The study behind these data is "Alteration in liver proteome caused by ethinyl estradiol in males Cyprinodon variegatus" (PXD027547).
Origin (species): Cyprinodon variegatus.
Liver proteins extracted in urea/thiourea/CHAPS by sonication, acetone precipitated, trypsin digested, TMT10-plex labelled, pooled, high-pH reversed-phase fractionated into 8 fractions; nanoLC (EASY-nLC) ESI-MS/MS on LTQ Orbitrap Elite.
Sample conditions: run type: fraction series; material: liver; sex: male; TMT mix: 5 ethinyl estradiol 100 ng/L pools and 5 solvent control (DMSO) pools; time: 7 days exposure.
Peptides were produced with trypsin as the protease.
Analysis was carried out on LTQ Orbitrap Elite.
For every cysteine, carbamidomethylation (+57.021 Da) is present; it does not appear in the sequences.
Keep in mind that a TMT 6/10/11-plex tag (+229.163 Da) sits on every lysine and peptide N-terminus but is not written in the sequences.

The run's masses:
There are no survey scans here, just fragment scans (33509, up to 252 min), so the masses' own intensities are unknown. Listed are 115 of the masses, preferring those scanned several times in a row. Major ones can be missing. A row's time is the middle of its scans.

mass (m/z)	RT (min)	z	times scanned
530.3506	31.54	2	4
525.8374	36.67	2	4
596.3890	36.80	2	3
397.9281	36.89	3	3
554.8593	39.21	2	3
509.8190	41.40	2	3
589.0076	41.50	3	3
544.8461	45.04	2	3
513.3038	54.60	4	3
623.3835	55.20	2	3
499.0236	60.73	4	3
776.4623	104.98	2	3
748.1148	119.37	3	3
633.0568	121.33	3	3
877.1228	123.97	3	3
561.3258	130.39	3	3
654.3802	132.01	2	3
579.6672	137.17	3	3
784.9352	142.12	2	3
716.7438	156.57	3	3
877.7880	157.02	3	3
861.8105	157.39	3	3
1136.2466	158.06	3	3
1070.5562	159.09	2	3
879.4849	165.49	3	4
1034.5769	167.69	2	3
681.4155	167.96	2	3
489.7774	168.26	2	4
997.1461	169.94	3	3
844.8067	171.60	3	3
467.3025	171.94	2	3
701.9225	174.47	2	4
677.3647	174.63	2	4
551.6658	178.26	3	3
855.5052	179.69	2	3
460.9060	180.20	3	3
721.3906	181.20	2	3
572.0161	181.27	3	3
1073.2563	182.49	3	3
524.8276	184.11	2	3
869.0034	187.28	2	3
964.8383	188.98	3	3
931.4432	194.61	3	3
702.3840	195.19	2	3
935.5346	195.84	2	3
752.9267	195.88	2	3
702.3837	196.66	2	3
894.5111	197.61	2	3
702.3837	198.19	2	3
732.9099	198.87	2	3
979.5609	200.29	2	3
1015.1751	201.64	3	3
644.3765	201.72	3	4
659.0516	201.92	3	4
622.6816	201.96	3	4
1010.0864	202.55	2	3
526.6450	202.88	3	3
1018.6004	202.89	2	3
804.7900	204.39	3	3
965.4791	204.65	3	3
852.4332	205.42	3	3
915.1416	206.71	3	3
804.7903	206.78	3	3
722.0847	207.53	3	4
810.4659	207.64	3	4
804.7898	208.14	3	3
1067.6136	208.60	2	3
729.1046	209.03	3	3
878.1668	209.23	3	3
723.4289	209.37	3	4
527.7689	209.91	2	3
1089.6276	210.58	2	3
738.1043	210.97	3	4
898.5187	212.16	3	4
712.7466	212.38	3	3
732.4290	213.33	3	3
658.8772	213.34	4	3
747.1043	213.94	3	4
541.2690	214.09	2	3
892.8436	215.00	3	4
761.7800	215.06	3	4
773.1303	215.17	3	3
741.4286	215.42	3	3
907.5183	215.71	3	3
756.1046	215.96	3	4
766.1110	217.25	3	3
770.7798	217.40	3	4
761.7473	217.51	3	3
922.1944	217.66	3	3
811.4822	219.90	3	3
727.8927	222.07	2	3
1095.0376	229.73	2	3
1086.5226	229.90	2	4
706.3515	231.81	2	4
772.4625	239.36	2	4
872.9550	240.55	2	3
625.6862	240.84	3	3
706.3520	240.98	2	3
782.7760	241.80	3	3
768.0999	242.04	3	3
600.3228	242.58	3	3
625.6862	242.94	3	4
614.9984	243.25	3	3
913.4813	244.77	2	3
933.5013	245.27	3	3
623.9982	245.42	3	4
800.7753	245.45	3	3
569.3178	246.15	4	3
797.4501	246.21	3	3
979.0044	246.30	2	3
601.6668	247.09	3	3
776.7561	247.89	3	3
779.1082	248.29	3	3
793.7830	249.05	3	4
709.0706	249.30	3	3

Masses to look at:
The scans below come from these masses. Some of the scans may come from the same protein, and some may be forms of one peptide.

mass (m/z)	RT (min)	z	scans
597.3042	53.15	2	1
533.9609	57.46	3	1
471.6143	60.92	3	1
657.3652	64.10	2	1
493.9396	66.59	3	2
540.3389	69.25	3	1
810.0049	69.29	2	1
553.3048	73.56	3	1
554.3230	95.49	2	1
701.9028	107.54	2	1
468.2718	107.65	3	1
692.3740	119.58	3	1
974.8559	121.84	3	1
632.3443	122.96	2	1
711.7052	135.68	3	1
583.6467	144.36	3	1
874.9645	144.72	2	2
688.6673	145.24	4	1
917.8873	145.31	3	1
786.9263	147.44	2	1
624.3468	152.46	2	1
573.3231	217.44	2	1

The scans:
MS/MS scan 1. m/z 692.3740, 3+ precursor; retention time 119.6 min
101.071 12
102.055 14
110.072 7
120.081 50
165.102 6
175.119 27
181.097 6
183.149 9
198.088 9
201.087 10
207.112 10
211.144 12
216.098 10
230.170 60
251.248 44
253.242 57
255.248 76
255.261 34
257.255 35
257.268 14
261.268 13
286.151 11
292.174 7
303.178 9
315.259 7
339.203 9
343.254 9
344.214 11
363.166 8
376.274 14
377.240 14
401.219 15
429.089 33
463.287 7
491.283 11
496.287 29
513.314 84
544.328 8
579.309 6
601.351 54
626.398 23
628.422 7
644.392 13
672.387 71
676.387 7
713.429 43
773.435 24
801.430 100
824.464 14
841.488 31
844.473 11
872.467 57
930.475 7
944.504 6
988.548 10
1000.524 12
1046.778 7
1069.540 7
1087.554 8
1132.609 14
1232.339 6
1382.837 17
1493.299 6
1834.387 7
Interpretation: LGGSGAEAAGSFQSIPLQR
Probability: 99%
From: Peroxisomal 2,4-dienoyl-CoA reductase [(3E)-enoyl-CoA-producing] (A0A3Q2DM43)
Peaks accounted for: 101.07 = immonium Q, 102.06 = immonium E, 120.08 = immonium F, 175.12 = y1, 183.15 = internal IP-28, 198.09 = internal QS-18, 201.09 = internal AE, 211.14 = internal IP, 216.10 = internal QS, 230.17 = cleaved tag, 286.15 = y2-17, 303.18 = y2, 315.26 = a1, 339.20 = internal PLQ, 343.25 = b1, 363.17 = internal SFQ, 496.29 = y4-17, 513.31 = y4, 544.33 = b4, 601.35 = b5, 626.40 = y5, 644.39 = a6, 672.39 = b6, 713.43 = y6, 773.44 = a7, 801.43 = b7, 824.46 = y7-17, 841.49 = y7, 844.47 = a8, 872.47 = b8, 988.55 = y8, 1000.52 = b10, 1069.54 = b11-18, 1087.55 = b11, 1132.61 = y10

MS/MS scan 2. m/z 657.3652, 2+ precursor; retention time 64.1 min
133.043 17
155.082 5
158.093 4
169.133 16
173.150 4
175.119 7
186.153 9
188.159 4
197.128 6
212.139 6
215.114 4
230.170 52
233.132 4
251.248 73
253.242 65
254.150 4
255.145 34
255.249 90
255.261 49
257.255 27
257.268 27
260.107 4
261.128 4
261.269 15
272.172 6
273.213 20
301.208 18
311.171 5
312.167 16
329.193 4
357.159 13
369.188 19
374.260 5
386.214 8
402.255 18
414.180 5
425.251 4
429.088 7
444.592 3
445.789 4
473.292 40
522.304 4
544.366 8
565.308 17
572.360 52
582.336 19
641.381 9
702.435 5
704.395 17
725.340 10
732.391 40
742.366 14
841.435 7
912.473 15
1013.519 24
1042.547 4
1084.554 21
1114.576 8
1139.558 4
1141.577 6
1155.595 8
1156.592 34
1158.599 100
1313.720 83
Interpretation: ATAVCPVGGPR
Probability: 99%
From: Si:ch73-132f6.5 (A0A3Q2DGP9)
Peaks accounted for: 133.04 = immonium C(cam), 158.09 = y1-17, 175.12 = y1, 230.17 = cleaved tag, 254.15 = internal PVG, 255.15 = y2-17, 272.17 = y2, 273.21 = a1, 301.21 = b1, 311.17 = internal PVGG, 312.17 = y3-17, 329.19 = y3, 357.16 = internal VCP, 369.19 = y4-17, 374.26 = a2, 386.21 = y4, 402.26 = b2, 414.18 = internal CPVG, 473.29 = b3, 544.37 = a4, 565.31 = y6-17, 572.36 = b4, 582.34 = y6, 704.40 = a5, 725.34 = y7-17, 732.39 = b5, 742.37 = y7, 841.44 = y8, 912.47 = y9, 1013.52 = y10, 1042.55 = b9, 1313.72 = prec

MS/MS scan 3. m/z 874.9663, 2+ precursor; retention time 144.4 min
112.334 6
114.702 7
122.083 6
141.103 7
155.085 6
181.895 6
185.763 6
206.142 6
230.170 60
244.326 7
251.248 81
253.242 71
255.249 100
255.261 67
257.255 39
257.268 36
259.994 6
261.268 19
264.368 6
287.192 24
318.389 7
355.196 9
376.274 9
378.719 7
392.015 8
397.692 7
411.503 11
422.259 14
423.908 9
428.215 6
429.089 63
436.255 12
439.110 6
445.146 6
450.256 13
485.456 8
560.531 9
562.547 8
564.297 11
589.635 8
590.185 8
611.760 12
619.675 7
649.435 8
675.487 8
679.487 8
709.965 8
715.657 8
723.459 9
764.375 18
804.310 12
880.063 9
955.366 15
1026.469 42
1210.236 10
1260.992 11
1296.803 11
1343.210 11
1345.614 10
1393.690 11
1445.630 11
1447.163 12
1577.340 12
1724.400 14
Interpretation: GYNAEFDLFSK
Probability: 90%
From: phospholipid-hydroperoxide glutathione peroxidase (A0A3Q2DD15)
Peaks accounted for: 230.17 = cleaved tag, 287.19 = b1, 376.27 = y1, 422.26 = a2, 450.26 = b2, 564.30 = b3, 723.46 = y4, 764.38 = b5, 1026.47 = b7

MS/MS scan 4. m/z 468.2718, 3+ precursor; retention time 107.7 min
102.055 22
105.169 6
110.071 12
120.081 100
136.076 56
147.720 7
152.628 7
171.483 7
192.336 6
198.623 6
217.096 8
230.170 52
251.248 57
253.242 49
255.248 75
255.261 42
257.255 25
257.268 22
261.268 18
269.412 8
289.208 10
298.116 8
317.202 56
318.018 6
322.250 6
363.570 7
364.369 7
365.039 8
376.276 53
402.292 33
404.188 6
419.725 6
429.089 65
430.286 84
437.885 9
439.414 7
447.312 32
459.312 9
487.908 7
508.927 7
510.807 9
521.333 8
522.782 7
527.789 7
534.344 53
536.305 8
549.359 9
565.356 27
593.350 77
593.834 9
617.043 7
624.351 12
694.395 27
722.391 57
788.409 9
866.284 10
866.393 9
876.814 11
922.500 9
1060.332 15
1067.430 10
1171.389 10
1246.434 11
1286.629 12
Interpretation: SIYEFSAK
Probability: 99%
From: phospholipid-hydroperoxide glutathione peroxidase (A0A3Q2DD15)
Peaks accounted for: 102.06 = immonium E, 120.08 = immonium F, 136.08 = immonium Y, 230.17 = cleaved tag, 289.21 = a1, 317.20 = b1, 376.28 = y1, 402.29 = a2, 430.29 = b2, 447.31 = y2, 534.34 = y3, 565.36 = a3, 593.35 = b3, 694.40 = a4, 722.39 = b4

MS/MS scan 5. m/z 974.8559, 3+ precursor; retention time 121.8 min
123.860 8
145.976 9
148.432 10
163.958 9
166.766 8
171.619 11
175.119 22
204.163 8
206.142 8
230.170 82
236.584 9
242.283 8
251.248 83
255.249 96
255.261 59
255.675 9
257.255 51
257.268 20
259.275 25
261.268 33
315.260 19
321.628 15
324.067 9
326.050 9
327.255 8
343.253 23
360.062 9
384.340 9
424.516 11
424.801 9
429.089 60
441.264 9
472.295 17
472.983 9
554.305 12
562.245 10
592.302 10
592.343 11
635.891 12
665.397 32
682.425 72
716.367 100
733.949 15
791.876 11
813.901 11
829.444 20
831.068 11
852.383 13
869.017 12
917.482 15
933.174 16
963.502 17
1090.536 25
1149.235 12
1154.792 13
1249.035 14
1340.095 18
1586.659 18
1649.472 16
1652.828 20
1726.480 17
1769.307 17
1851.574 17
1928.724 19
Interpretation: LEEDISSSMTNSTATSKPPVTLR
Probability: 90%
From: Poly(rC) binding protein 2 (A0A3Q2CRI1)
Peaks accounted for: 175.12 = y1, 230.17 = cleaved tag, 315.26 = a1, 343.25 = b1, 472.30 = b2, 665.40 = y6-17, 682.43 = y6, 716.37 = b4, 829.44 = b5, 1090.54 = b8

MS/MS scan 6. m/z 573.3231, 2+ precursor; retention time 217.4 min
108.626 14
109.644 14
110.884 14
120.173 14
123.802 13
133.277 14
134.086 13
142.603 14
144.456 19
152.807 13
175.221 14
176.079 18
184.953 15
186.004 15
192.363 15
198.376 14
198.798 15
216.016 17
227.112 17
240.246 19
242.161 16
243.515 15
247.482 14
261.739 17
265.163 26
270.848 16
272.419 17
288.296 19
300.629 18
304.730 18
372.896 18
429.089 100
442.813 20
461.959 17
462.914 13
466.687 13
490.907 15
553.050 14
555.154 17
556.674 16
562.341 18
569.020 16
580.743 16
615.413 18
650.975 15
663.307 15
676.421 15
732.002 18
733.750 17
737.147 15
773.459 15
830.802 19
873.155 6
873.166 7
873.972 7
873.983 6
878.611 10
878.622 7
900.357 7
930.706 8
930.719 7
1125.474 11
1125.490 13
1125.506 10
Interpretation: unassigned

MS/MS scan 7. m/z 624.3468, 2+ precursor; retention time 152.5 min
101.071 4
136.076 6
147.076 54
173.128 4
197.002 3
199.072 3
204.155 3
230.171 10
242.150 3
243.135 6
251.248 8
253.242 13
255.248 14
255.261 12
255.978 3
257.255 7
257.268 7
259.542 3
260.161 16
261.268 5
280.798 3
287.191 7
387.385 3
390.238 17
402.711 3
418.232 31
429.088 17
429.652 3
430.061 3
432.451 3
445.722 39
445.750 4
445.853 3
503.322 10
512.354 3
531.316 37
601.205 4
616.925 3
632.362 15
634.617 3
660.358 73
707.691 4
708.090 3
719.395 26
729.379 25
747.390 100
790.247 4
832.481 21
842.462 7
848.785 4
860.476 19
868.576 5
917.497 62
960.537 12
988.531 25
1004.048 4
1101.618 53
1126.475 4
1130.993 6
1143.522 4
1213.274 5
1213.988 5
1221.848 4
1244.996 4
Interpretation: GMLESIGALQ
Probability: 99%
From: Glutaredoxin-1 (A0A3Q2D8X5)
Peaks accounted for: 101.07 = immonium Q, 147.08 = y1, 230.17 = cleaved tag, 242.15 = y2-18, 243.14 = y2-17, 260.16 = y2, 287.19 = b1, 390.24 = a2, 418.23 = b2, 503.32 = a3, 531.32 = b3, 632.36 = a4, 660.36 = b4, 719.40 = a5, 729.38 = b5-18, 747.39 = b5, 832.48 = a6, 842.46 = b6-18, 860.48 = b6, 917.50 = b7, 960.54 = a8, 988.53 = b8, 1101.62 = b9

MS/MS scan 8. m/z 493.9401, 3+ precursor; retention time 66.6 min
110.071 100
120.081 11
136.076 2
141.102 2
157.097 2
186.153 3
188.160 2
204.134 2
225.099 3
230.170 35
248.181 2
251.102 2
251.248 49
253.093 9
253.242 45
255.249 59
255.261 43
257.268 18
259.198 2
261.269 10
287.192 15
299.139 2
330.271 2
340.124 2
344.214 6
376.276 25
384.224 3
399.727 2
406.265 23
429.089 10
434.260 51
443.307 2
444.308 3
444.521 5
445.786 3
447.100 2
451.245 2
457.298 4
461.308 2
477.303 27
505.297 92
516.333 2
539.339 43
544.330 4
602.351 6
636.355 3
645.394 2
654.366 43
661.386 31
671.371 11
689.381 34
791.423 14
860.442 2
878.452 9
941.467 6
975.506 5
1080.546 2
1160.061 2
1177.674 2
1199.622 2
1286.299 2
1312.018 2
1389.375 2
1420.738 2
Interpretation: GFAPSHDYK
Probability: 99%
From: Si:ch73-132f6.5 (A0A3Q2DGP9)
Peaks accounted for: 110.07 = immonium H, 120.08 = immonium F, 136.08 = immonium Y, 225.10 = internal SH, 230.17 = cleaved tag, 253.09 = internal HD, 259.20 = a1, 287.19 = b1, 340.12 = internal SHD, 376.28 = y1, 406.27 = a2, 434.26 = b2, 477.30 = a3, 505.30 = b3, 539.34 = y2, 602.35 = b4, 636.36 = y3-18, 654.37 = y3, 661.39 = a5, 671.37 = b5-18, 689.38 = b5, 791.42 = y4, 860.44 = y5-18, 878.45 = y5, 941.47 = b7, 975.51 = y6

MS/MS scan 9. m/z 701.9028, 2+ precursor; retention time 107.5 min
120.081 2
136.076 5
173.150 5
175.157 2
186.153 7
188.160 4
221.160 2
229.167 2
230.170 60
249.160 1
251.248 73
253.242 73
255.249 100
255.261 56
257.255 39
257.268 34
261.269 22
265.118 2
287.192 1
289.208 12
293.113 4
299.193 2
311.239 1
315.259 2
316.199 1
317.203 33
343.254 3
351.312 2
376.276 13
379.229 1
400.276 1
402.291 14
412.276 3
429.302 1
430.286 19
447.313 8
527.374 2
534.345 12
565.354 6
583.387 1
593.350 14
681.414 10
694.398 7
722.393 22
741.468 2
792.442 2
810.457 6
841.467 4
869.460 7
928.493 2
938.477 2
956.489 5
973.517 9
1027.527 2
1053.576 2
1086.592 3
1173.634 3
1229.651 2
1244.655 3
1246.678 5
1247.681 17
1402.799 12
Same neutral mass as scan 4, at another charge and at about the same time. Shared peaks include that scan's b1, b2, b3, b4, y1, y2 and y3.
Interpretation: SIYEFSAK
Probability: 99%
From: phospholipid-hydroperoxide glutathione peroxidase (A0A3Q2DD15)
Peaks accounted for: 120.08 = immonium F, 136.08 = immonium Y, 230.17 = cleaved tag, 289.21 = a1, 317.20 = b1, 376.28 = y1, 402.29 = a2, 412.28 = b2-18, 429.30 = y2-18, 430.29 = b2, 447.31 = y2, 534.35 = y3, 565.35 = a3, 593.35 = b3, 681.41 = y4, 694.40 = a4, 722.39 = b4, 792.44 = y5-18, 810.46 = y5, 841.47 = a5, 869.46 = b5, 928.49 = a6, 938.48 = b6-18, 956.49 = b6, 973.52 = y6, 1027.53 = b7, 1402.80 = prec

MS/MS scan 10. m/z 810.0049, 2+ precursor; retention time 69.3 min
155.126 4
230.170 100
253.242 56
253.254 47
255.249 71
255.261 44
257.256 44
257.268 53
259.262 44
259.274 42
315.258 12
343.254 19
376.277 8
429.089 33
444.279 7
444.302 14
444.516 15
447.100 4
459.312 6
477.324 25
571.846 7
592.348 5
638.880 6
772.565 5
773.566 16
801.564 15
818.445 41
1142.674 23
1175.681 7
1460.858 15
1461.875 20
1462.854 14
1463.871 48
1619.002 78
Interpretation: LTKPEDTK
Probability: 99%
From: H1.0 linker histone (A0A3Q2C803)
Peaks accounted for: 230.17 = cleaved tag, 315.26 = a1, 343.25 = b1, 376.28 = y1, 444.30 = b2, 459.31 = y2-18, 477.32 = y2, 571.85 = b6(2+), 592.35 = y3, 638.88 = y7(2+), 773.57 = a3, 801.56 = b3, 818.45 = y5, 1142.67 = b6, 1619.00 = prec

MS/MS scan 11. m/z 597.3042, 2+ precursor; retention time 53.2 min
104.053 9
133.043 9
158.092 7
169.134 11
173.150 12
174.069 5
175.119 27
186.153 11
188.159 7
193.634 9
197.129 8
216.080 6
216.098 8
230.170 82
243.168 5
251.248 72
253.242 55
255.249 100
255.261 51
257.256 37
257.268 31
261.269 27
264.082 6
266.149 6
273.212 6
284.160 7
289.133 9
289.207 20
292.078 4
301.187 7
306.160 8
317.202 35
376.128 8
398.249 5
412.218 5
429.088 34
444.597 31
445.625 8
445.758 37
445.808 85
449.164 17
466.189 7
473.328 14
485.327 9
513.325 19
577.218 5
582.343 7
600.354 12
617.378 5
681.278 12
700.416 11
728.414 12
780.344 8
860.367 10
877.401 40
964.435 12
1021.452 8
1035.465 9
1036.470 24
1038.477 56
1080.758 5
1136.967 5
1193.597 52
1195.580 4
Interpretation: SPVSQCMR
Probability: 99%
From: TAR DNA-binding protein 43 (A0A3Q2DT66)
Peaks accounted for: 104.05 = immonium M, 133.04 = immonium C(cam), 158.09 = y1-17, 175.12 = y1, 230.17 = cleaved tag, 266.15 = internal PVS-18, 284.16 = internal PVS, 289.13 = y2-17, 289.21 = a1, 306.16 = y2, 317.20 = b1, 376.13 = internal SQC, 412.22 = internal PVSQ, 449.16 = y3-17, 466.19 = y3, 485.33 = a3, 513.33 = b3, 577.22 = y4-17, 582.34 = b4-18, 600.35 = b4, 681.28 = y5, 700.42 = a5, 728.41 = b5, 780.34 = y6, 860.37 = y7-17, 877.40 = y7, 1193.60 = prec

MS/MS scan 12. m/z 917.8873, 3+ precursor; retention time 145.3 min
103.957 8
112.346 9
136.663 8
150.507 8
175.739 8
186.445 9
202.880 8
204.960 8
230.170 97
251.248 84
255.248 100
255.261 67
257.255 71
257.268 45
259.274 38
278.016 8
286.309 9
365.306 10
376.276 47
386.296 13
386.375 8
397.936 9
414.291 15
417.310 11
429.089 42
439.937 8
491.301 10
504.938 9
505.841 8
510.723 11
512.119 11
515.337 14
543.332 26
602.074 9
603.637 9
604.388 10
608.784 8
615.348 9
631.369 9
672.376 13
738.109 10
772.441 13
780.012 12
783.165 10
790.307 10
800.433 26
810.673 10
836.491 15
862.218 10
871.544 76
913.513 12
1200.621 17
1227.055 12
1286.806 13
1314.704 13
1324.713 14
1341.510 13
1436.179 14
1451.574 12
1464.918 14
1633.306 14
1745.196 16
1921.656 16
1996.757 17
Interpretation: AIEEQLGTEIKPIPGIIDK
Probability: 99%
From: a variant or close relative of RNA helicase (A0A3Q2E158)
Peaks accounted for: 230.17 = cleaved tag, 376.28 = y1, 386.30 = a2, 414.29 = b2, 491.30 = y2, 515.34 = a3, 543.33 = b3, 604.39 = y3, 672.38 = b4, 772.44 = a5, 800.43 = b5, 871.54 = y6, 913.51 = b6, 1200.62 = b9

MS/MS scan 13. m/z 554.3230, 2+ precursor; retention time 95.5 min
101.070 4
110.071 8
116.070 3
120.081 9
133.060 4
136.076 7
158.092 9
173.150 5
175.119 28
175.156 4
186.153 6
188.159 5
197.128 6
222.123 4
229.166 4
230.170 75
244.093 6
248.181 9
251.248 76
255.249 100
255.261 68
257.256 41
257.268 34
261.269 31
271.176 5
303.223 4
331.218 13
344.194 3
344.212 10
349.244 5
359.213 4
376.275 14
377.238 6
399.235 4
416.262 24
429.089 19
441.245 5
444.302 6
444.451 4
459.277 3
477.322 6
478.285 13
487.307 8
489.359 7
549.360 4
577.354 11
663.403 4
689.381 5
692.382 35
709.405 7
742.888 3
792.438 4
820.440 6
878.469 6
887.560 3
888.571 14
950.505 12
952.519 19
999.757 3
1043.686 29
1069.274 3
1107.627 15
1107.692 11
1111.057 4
Interpretation: TFVDQLR
Probability: 80%
From: E3 ubiquitin-protein ligase (A0A3Q2DY53), if the peptide is right
Peaks accounted for: 101.07 = immonium Q, 120.08 = immonium F, 158.09 = y1-17, 175.12 = y1, 230.17 = cleaved tag, 271.18 = y2-17, 303.22 = a1, 331.22 = b1, 399.24 = y3-17, 416.26 = y3, 478.29 = b2, 549.36 = a3, 577.35 = b3, 692.38 = b4, 820.44 = b5

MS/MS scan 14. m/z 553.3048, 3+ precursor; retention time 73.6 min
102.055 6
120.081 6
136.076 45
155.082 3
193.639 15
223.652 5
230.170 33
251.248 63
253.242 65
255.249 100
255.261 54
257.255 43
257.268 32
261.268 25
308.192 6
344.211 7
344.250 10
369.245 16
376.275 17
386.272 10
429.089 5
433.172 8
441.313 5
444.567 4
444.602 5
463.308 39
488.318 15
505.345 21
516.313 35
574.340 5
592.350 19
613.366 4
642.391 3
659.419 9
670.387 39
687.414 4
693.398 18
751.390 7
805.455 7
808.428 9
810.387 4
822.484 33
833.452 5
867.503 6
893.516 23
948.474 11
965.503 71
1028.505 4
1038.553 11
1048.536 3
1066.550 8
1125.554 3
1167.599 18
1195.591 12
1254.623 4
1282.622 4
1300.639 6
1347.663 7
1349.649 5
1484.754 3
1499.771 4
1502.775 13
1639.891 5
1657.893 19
Interpretation: RFPGYDTESK
Probability: 99%
From: Ribosomal protein L5 (A0A3Q2CW97)
Peaks accounted for: 102.06 = immonium E, 120.08 = immonium F, 136.08 = immonium Y, 193.64 = b1(2+), 230.17 = cleaved tag, 344.21 = b4(2+), 376.28 = y1, 386.27 = b1, 433.17 = internal PGYD, 463.31 = y2, 505.35 = a2, 516.31 = b2-17, 574.34 = y3-18, 592.35 = y3, 613.37 = b3-17, 659.42 = a4, 670.39 = b4-17, 687.41 = b4, 693.40 = y4, 808.43 = y5, 833.45 = b5-17, 948.47 = b6-17, 965.50 = b6, 1028.51 = y7, 1038.55 = a7, 1048.54 = b7-18, 1066.55 = b7, 1125.55 = y8, 1167.60 = a8, 1195.59 = b8, 1254.62 = y9-18, 1282.62 = b9, 1657.89 = prec

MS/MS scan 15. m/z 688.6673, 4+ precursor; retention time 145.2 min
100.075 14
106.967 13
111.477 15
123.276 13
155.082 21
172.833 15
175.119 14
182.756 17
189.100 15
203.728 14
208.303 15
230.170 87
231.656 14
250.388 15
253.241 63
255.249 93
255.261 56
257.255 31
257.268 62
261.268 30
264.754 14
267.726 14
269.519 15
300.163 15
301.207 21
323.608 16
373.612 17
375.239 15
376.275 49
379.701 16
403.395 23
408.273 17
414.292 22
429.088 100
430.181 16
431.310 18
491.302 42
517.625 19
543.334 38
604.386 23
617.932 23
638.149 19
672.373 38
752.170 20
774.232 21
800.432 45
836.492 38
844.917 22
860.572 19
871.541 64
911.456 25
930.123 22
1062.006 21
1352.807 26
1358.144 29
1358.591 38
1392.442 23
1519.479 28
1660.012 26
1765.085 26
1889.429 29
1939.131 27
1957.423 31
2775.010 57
Same neutral mass as scan 12, in a different charge state and at about the same time. Recurring here: that scan's b2, b3, b4, b5, y1, y2, y3 and y6.
Interpretation: AIEEQLGTEIKPIPGIIDK
Probability: 99%
From: a variant or close relative of RNA helicase (A0A3Q2E158)
Peaks accounted for: 230.17 = cleaved tag, 301.21 = b1, 376.28 = y1, 414.29 = b2, 491.30 = y2, 543.33 = b3, 604.39 = y3, 672.37 = b4, 800.43 = b5, 871.54 = y6, 1765.09 = y12-17

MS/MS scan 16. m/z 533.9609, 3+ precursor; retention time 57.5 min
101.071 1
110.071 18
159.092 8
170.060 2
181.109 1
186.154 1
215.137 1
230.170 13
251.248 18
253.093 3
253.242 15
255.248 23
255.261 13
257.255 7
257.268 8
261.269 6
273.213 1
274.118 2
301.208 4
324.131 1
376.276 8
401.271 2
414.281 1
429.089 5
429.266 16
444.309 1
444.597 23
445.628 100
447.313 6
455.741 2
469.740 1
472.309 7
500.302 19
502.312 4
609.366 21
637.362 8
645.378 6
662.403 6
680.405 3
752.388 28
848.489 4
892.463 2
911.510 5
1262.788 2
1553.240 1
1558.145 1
Interpretation: AQAHDWQSAK
Probability: 99%
From: phospholipid-hydroperoxide glutathione peroxidase (A0A3Q2DD15)
Peaks accounted for: 101.07 = immonium Q, 110.07 = immonium H, 159.09 = immonium W, 230.17 = cleaved tag, 273.21 = a1, 301.21 = b1, 324.13 = internal AHD, 376.28 = y1, 401.27 = a2, 429.27 = b2, 447.31 = y2, 469.74 = b6(2+), 472.31 = a3, 500.30 = b3, 609.37 = a4, 637.36 = b4, 645.38 = y4-17, 662.40 = y4, 752.39 = b5, 848.49 = y5

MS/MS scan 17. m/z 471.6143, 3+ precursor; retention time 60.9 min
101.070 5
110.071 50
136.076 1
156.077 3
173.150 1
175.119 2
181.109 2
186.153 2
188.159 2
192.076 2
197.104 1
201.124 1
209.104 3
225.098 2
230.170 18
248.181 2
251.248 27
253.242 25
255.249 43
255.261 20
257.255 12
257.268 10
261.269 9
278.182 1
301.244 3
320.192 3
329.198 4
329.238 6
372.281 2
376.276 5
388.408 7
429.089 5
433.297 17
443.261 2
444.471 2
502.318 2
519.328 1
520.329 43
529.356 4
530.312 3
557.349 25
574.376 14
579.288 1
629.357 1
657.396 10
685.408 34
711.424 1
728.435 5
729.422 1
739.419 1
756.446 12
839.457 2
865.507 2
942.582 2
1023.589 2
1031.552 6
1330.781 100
Interpretation: VDLQAHSGK
Probability: 99%
From: Isoleucine--tRNA ligase cytoplasmic ubiquitin-like domain-containing protein (A0A3Q2DHZ2)
Peaks accounted for: 101.07 = immonium Q, 110.07 = immonium H, 230.17 = cleaved tag, 301.24 = a1, 320.19 = y4-18(2+), 329.20 = y4(2+), 329.24 = b1, 376.28 = y1, 433.30 = y2, 502.32 = y3-18, 520.33 = y3, 529.36 = a3, 557.35 = b3, 685.41 = b4, 739.42 = b5-17, 756.45 = b5, 839.46 = y6-17

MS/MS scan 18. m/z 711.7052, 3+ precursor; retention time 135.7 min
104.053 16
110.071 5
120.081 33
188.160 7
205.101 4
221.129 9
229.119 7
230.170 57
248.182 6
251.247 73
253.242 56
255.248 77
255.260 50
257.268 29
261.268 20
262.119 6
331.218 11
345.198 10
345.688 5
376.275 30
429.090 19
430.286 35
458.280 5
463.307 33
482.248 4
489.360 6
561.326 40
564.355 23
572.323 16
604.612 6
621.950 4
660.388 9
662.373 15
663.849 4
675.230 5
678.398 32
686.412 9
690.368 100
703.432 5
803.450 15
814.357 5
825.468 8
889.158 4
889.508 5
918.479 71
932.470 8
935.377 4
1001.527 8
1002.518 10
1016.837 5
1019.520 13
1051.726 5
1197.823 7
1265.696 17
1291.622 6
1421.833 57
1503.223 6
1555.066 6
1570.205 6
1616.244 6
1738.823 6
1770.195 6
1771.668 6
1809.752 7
Interpretation: TVMEIDTMGTFNTSK
Probability: 99%
From: Peroxisomal 2,4-dienoyl-CoA reductase [(3E)-enoyl-CoA-producing] (A0A3Q2DM43)
Peaks accounted for: 104.05 = immonium M, 120.08 = immonium F, 229.12 = internal ID, 230.17 = cleaved tag, 262.12 = internal FN, 331.22 = b1, 376.28 = y1, 430.29 = b2, 463.31 = y2, 561.33 = b3, 564.36 = y3, 660.39 = y4-18, 662.37 = a4, 678.40 = y4, 690.37 = b4, 803.45 = b5, 825.47 = y5, 918.48 = b6, 1019.52 = b7

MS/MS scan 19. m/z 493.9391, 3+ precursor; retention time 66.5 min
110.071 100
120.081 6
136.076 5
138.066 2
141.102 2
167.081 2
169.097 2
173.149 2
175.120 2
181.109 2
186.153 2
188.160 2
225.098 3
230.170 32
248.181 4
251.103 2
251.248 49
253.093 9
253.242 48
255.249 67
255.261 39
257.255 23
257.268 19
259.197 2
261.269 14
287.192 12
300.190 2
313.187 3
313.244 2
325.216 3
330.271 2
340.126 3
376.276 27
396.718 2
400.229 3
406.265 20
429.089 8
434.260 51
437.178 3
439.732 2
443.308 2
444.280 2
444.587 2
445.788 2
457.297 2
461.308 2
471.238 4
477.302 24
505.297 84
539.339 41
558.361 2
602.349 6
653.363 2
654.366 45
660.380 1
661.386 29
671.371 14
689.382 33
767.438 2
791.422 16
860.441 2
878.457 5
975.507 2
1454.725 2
Same precursor as scan 8 and at about the same time. Shared peaks include that scan's b4, b5, y1, y2, y3, y4, y5 and y6.
Interpretation: GFAPSHDYK
Probability: 99%
From: Si:ch73-132f6.5 (A0A3Q2DGP9)
Peaks accounted for: 110.07 = immonium H, 120.08 = immonium F, 136.08 = immonium Y, 141.10 = internal AP-28, 169.10 = internal AP, 225.10 = internal SH, 230.17 = cleaved tag, 253.09 = internal HD, 259.20 = a1, 287.19 = b1, 340.13 = internal SHD, 376.28 = y1, 406.27 = a2, 434.26 = b2, 437.18 = internal PSHD, 439.73 = y5(2+), 471.24 = b7(2+), 477.30 = a3, 505.30 = b3, 539.34 = y2, 602.35 = b4, 654.37 = y3, 661.39 = a5, 671.37 = b5-18, 689.38 = b5, 791.42 = y4, 860.44 = y5-18, 878.46 = y5, 975.51 = y6

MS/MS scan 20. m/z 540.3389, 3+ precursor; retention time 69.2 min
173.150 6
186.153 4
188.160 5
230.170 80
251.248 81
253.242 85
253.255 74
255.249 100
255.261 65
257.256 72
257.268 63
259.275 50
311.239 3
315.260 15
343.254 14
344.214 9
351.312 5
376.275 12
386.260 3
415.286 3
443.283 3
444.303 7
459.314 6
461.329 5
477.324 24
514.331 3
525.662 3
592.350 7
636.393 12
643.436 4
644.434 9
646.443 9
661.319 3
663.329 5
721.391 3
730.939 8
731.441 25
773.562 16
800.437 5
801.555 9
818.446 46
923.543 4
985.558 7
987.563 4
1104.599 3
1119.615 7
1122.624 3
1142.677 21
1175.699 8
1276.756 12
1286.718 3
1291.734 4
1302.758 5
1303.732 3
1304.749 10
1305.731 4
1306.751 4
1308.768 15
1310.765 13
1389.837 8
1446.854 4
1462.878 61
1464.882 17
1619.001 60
Same neutral mass as scan 10, in a different charge state and at about the same time. Recurring here: scan 10's b1, b2, b3, b6, y1, y2, y3 and y5.
Interpretation: LTKPEDTK
Probability: 99%
From: H1.0 linker histone (A0A3Q2C803)
Peaks accounted for: 230.17 = cleaved tag, 315.26 = a1, 343.25 = b1, 376.28 = y1, 444.30 = b2, 459.31 = y2-18, 477.32 = y2, 514.33 = b5(2+), 592.35 = y3, 721.39 = y4, 773.56 = a3, 800.44 = y5-18, 801.56 = b3, 818.45 = y5, 1142.68 = b6, 1175.70 = y6, 1276.76 = y7, 1619.00 = prec

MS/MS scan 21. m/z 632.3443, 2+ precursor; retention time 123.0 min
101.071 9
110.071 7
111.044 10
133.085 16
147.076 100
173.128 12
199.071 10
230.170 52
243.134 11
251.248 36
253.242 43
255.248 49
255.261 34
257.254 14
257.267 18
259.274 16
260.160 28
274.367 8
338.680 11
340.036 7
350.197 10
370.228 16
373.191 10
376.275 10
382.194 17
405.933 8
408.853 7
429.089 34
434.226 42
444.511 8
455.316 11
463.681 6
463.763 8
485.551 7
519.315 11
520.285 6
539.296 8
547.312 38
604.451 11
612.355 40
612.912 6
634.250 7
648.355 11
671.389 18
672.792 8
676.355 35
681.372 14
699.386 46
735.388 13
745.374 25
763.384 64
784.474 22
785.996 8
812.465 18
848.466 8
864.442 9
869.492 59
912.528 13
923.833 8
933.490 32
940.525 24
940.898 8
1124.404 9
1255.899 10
Against scan 7, the neutral mass is about 15.99 Da heavier. Shared peaks include that scan's y1 and y2. Moved by the same mass: scan 7's b2 to 434.23, b3 to 547.31, b4 to 676.36, b5 to 763.38, b7 to 933.49.
Interpretation: GM[Oxidation]LESIGALQ
Probability: 99%
From: Glutaredoxin-1 (A0A3Q2D8X5)
Peaks accounted for: 101.07 = immonium Q, 147.08 = y1, 230.17 = cleaved tag, 243.13 = y2-17, 260.16 = y2, 370.23 = b2-64, 434.23 = b2, 519.32 = a3, 547.31 = b3, 612.36 = b4-64, 648.36 = a4, 676.36 = b4, 699.39 = b5-64, 735.39 = a5, 745.37 = b5-18, 763.38 = b5, 812.47 = b6-64, 869.49 = b7-64, 933.49 = b7, 940.53 = b8-64

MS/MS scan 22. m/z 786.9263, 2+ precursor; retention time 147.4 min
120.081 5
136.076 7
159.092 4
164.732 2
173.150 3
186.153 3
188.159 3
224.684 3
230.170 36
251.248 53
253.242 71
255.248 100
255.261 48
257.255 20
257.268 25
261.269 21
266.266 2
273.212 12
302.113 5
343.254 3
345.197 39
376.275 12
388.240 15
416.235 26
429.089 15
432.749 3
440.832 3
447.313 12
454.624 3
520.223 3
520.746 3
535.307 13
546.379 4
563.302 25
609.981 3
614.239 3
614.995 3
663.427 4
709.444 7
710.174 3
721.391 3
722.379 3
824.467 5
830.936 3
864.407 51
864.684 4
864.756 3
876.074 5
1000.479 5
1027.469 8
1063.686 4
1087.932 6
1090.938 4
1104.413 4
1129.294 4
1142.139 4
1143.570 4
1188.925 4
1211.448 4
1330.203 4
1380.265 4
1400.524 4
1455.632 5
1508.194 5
Interpretation: DAFWDYVAK
Probability: 99%
From: Apolipoprotein A-IV (A0A3Q2CTA7)
Peaks accounted for: 120.08 = immonium F, 136.08 = immonium Y, 159.09 = immonium W, 230.17 = cleaved tag, 345.20 = b1, 376.28 = y1, 388.24 = a2, 416.24 = b2, 447.31 = y2, 535.31 = a3, 546.38 = y3, 563.30 = b3, 709.44 = y4, 824.47 = y5, 864.41 = b5, 1027.47 = b6

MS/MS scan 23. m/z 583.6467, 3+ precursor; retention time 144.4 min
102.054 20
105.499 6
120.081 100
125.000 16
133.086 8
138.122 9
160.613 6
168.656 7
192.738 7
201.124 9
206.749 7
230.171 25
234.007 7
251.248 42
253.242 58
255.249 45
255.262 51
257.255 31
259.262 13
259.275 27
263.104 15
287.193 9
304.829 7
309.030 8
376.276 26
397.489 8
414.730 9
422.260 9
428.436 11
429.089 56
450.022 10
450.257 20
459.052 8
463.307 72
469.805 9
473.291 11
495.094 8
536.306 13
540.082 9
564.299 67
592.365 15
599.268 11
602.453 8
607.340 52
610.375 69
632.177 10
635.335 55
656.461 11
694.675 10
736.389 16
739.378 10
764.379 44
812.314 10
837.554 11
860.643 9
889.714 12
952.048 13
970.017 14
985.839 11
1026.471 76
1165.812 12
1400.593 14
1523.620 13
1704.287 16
Same neutral mass as scan 3, in a different charge state and at about the same time. Recurring here: scan 3's b1, b2, b3, b5, b7 and y1.
Interpretation: GYNAEFDLFSK
Probability: 99%
From: phospholipid-hydroperoxide glutathione peroxidase (A0A3Q2DD15)
Peaks accounted for: 102.05 = immonium E, 120.08 = immonium F, 230.17 = cleaved tag, 263.10 = internal FD, 287.19 = b1, 376.28 = y1, 422.26 = a2, 450.26 = b2, 463.31 = y2, 536.31 = a3, 564.30 = b3, 592.37 = y3-18, 607.34 = a4, 610.38 = y3, 635.34 = b4, 736.39 = a5, 764.38 = b5, 1026.47 = b7

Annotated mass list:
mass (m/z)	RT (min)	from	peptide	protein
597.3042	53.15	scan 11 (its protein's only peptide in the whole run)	SPVSQCMR	TAR DNA-binding protein 43 (A0A3Q2DT66) (rests on one peptide)
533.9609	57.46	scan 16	AQAHDWQSAK	phospholipid-hydroperoxide glutathione peroxidase (A0A3Q2DD15)
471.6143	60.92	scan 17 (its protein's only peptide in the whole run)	VDLQAHSGK	Isoleucine--tRNA ligase cytoplasmic ubiquitin-like domain-containing protein (A0A3Q2DHZ2) (rests on one peptide)
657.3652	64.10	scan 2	ATAVCPVGGPR	Si:ch73-132f6.5 (A0A3Q2DGP9)
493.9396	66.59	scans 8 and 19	GFAPSHDYK	Si:ch73-132f6.5 (A0A3Q2DGP9)
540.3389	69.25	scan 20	LTKPEDTK	H1.0 linker histone (A0A3Q2C803)
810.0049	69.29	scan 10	LTKPEDTK	H1.0 linker histone (A0A3Q2C803)
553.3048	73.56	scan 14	RFPGYDTESK	Ribosomal protein L5 (A0A3Q2CW97)
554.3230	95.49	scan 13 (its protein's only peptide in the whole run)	TFVDQLR (uncertain)	E3 ubiquitin-protein ligase (A0A3Q2DY53), if the peptide is right (rests on one peptide)
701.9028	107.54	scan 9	SIYEFSAK	phospholipid-hydroperoxide glutathione peroxidase (A0A3Q2DD15)
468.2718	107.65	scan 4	SIYEFSAK	phospholipid-hydroperoxide glutathione peroxidase (A0A3Q2DD15)
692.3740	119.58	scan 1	LGGSGAEAAGSFQSIPLQR	Peroxisomal 2,4-dienoyl-CoA reductase [(3E)-enoyl-CoA-producing] (A0A3Q2DM43)
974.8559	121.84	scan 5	LEEDISSSMTNSTATSKPPVTLR	Poly(rC) binding protein 2 (A0A3Q2CRI1)
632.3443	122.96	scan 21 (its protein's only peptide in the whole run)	GM[Oxidation]LESIGALQ	Glutaredoxin-1 (A0A3Q2D8X5) (rests on one peptide)
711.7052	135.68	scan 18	TVMEIDTMGTFNTSK	Peroxisomal 2,4-dienoyl-CoA reductase [(3E)-enoyl-CoA-producing] (A0A3Q2DM43)
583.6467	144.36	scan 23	GYNAEFDLFSK	phospholipid-hydroperoxide glutathione peroxidase (A0A3Q2DD15)
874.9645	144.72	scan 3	GYNAEFDLFSK	phospholipid-hydroperoxide glutathione peroxidase (A0A3Q2DD15)
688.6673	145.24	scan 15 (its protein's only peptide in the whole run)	AIEEQLGTEIKPIPGIIDK	a variant or close relative of RNA helicase (A0A3Q2E158) (rests on one peptide)
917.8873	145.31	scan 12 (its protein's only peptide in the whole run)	AIEEQLGTEIKPIPGIIDK	a variant or close relative of RNA helicase (A0A3Q2E158) (rests on one peptide)
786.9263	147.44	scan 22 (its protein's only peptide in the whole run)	DAFWDYVAK	Apolipoprotein A-IV (A0A3Q2CTA7) (rests on one peptide)
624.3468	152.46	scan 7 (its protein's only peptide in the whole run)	GMLESIGALQ	Glutaredoxin-1 (A0A3Q2D8X5) (rests on one peptide)
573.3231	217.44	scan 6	no label	-

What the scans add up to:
- Scans 1 and 18: 2 peptides of Peroxisomal 2,4-dienoyl-CoA reductase [(3E)-enoyl-CoA-producing] (A0A3Q2DM43). These scans cover residues 138-152 and 226-244 of its 300 residues.
- Scans 2, 8 and 19: 2 peptides of Si:ch73-132f6.5 (A0A3Q2DGP9). These scans cover residues 360-368 and 379-389 of its 627 residues.
- Scans 3, 4, 9, 16 and 23: 3 peptides of phospholipid-hydroperoxide glutathione peroxidase (A0A3Q2DD15). These scans cover residues 5-22 and 86-96 of its 178 residues.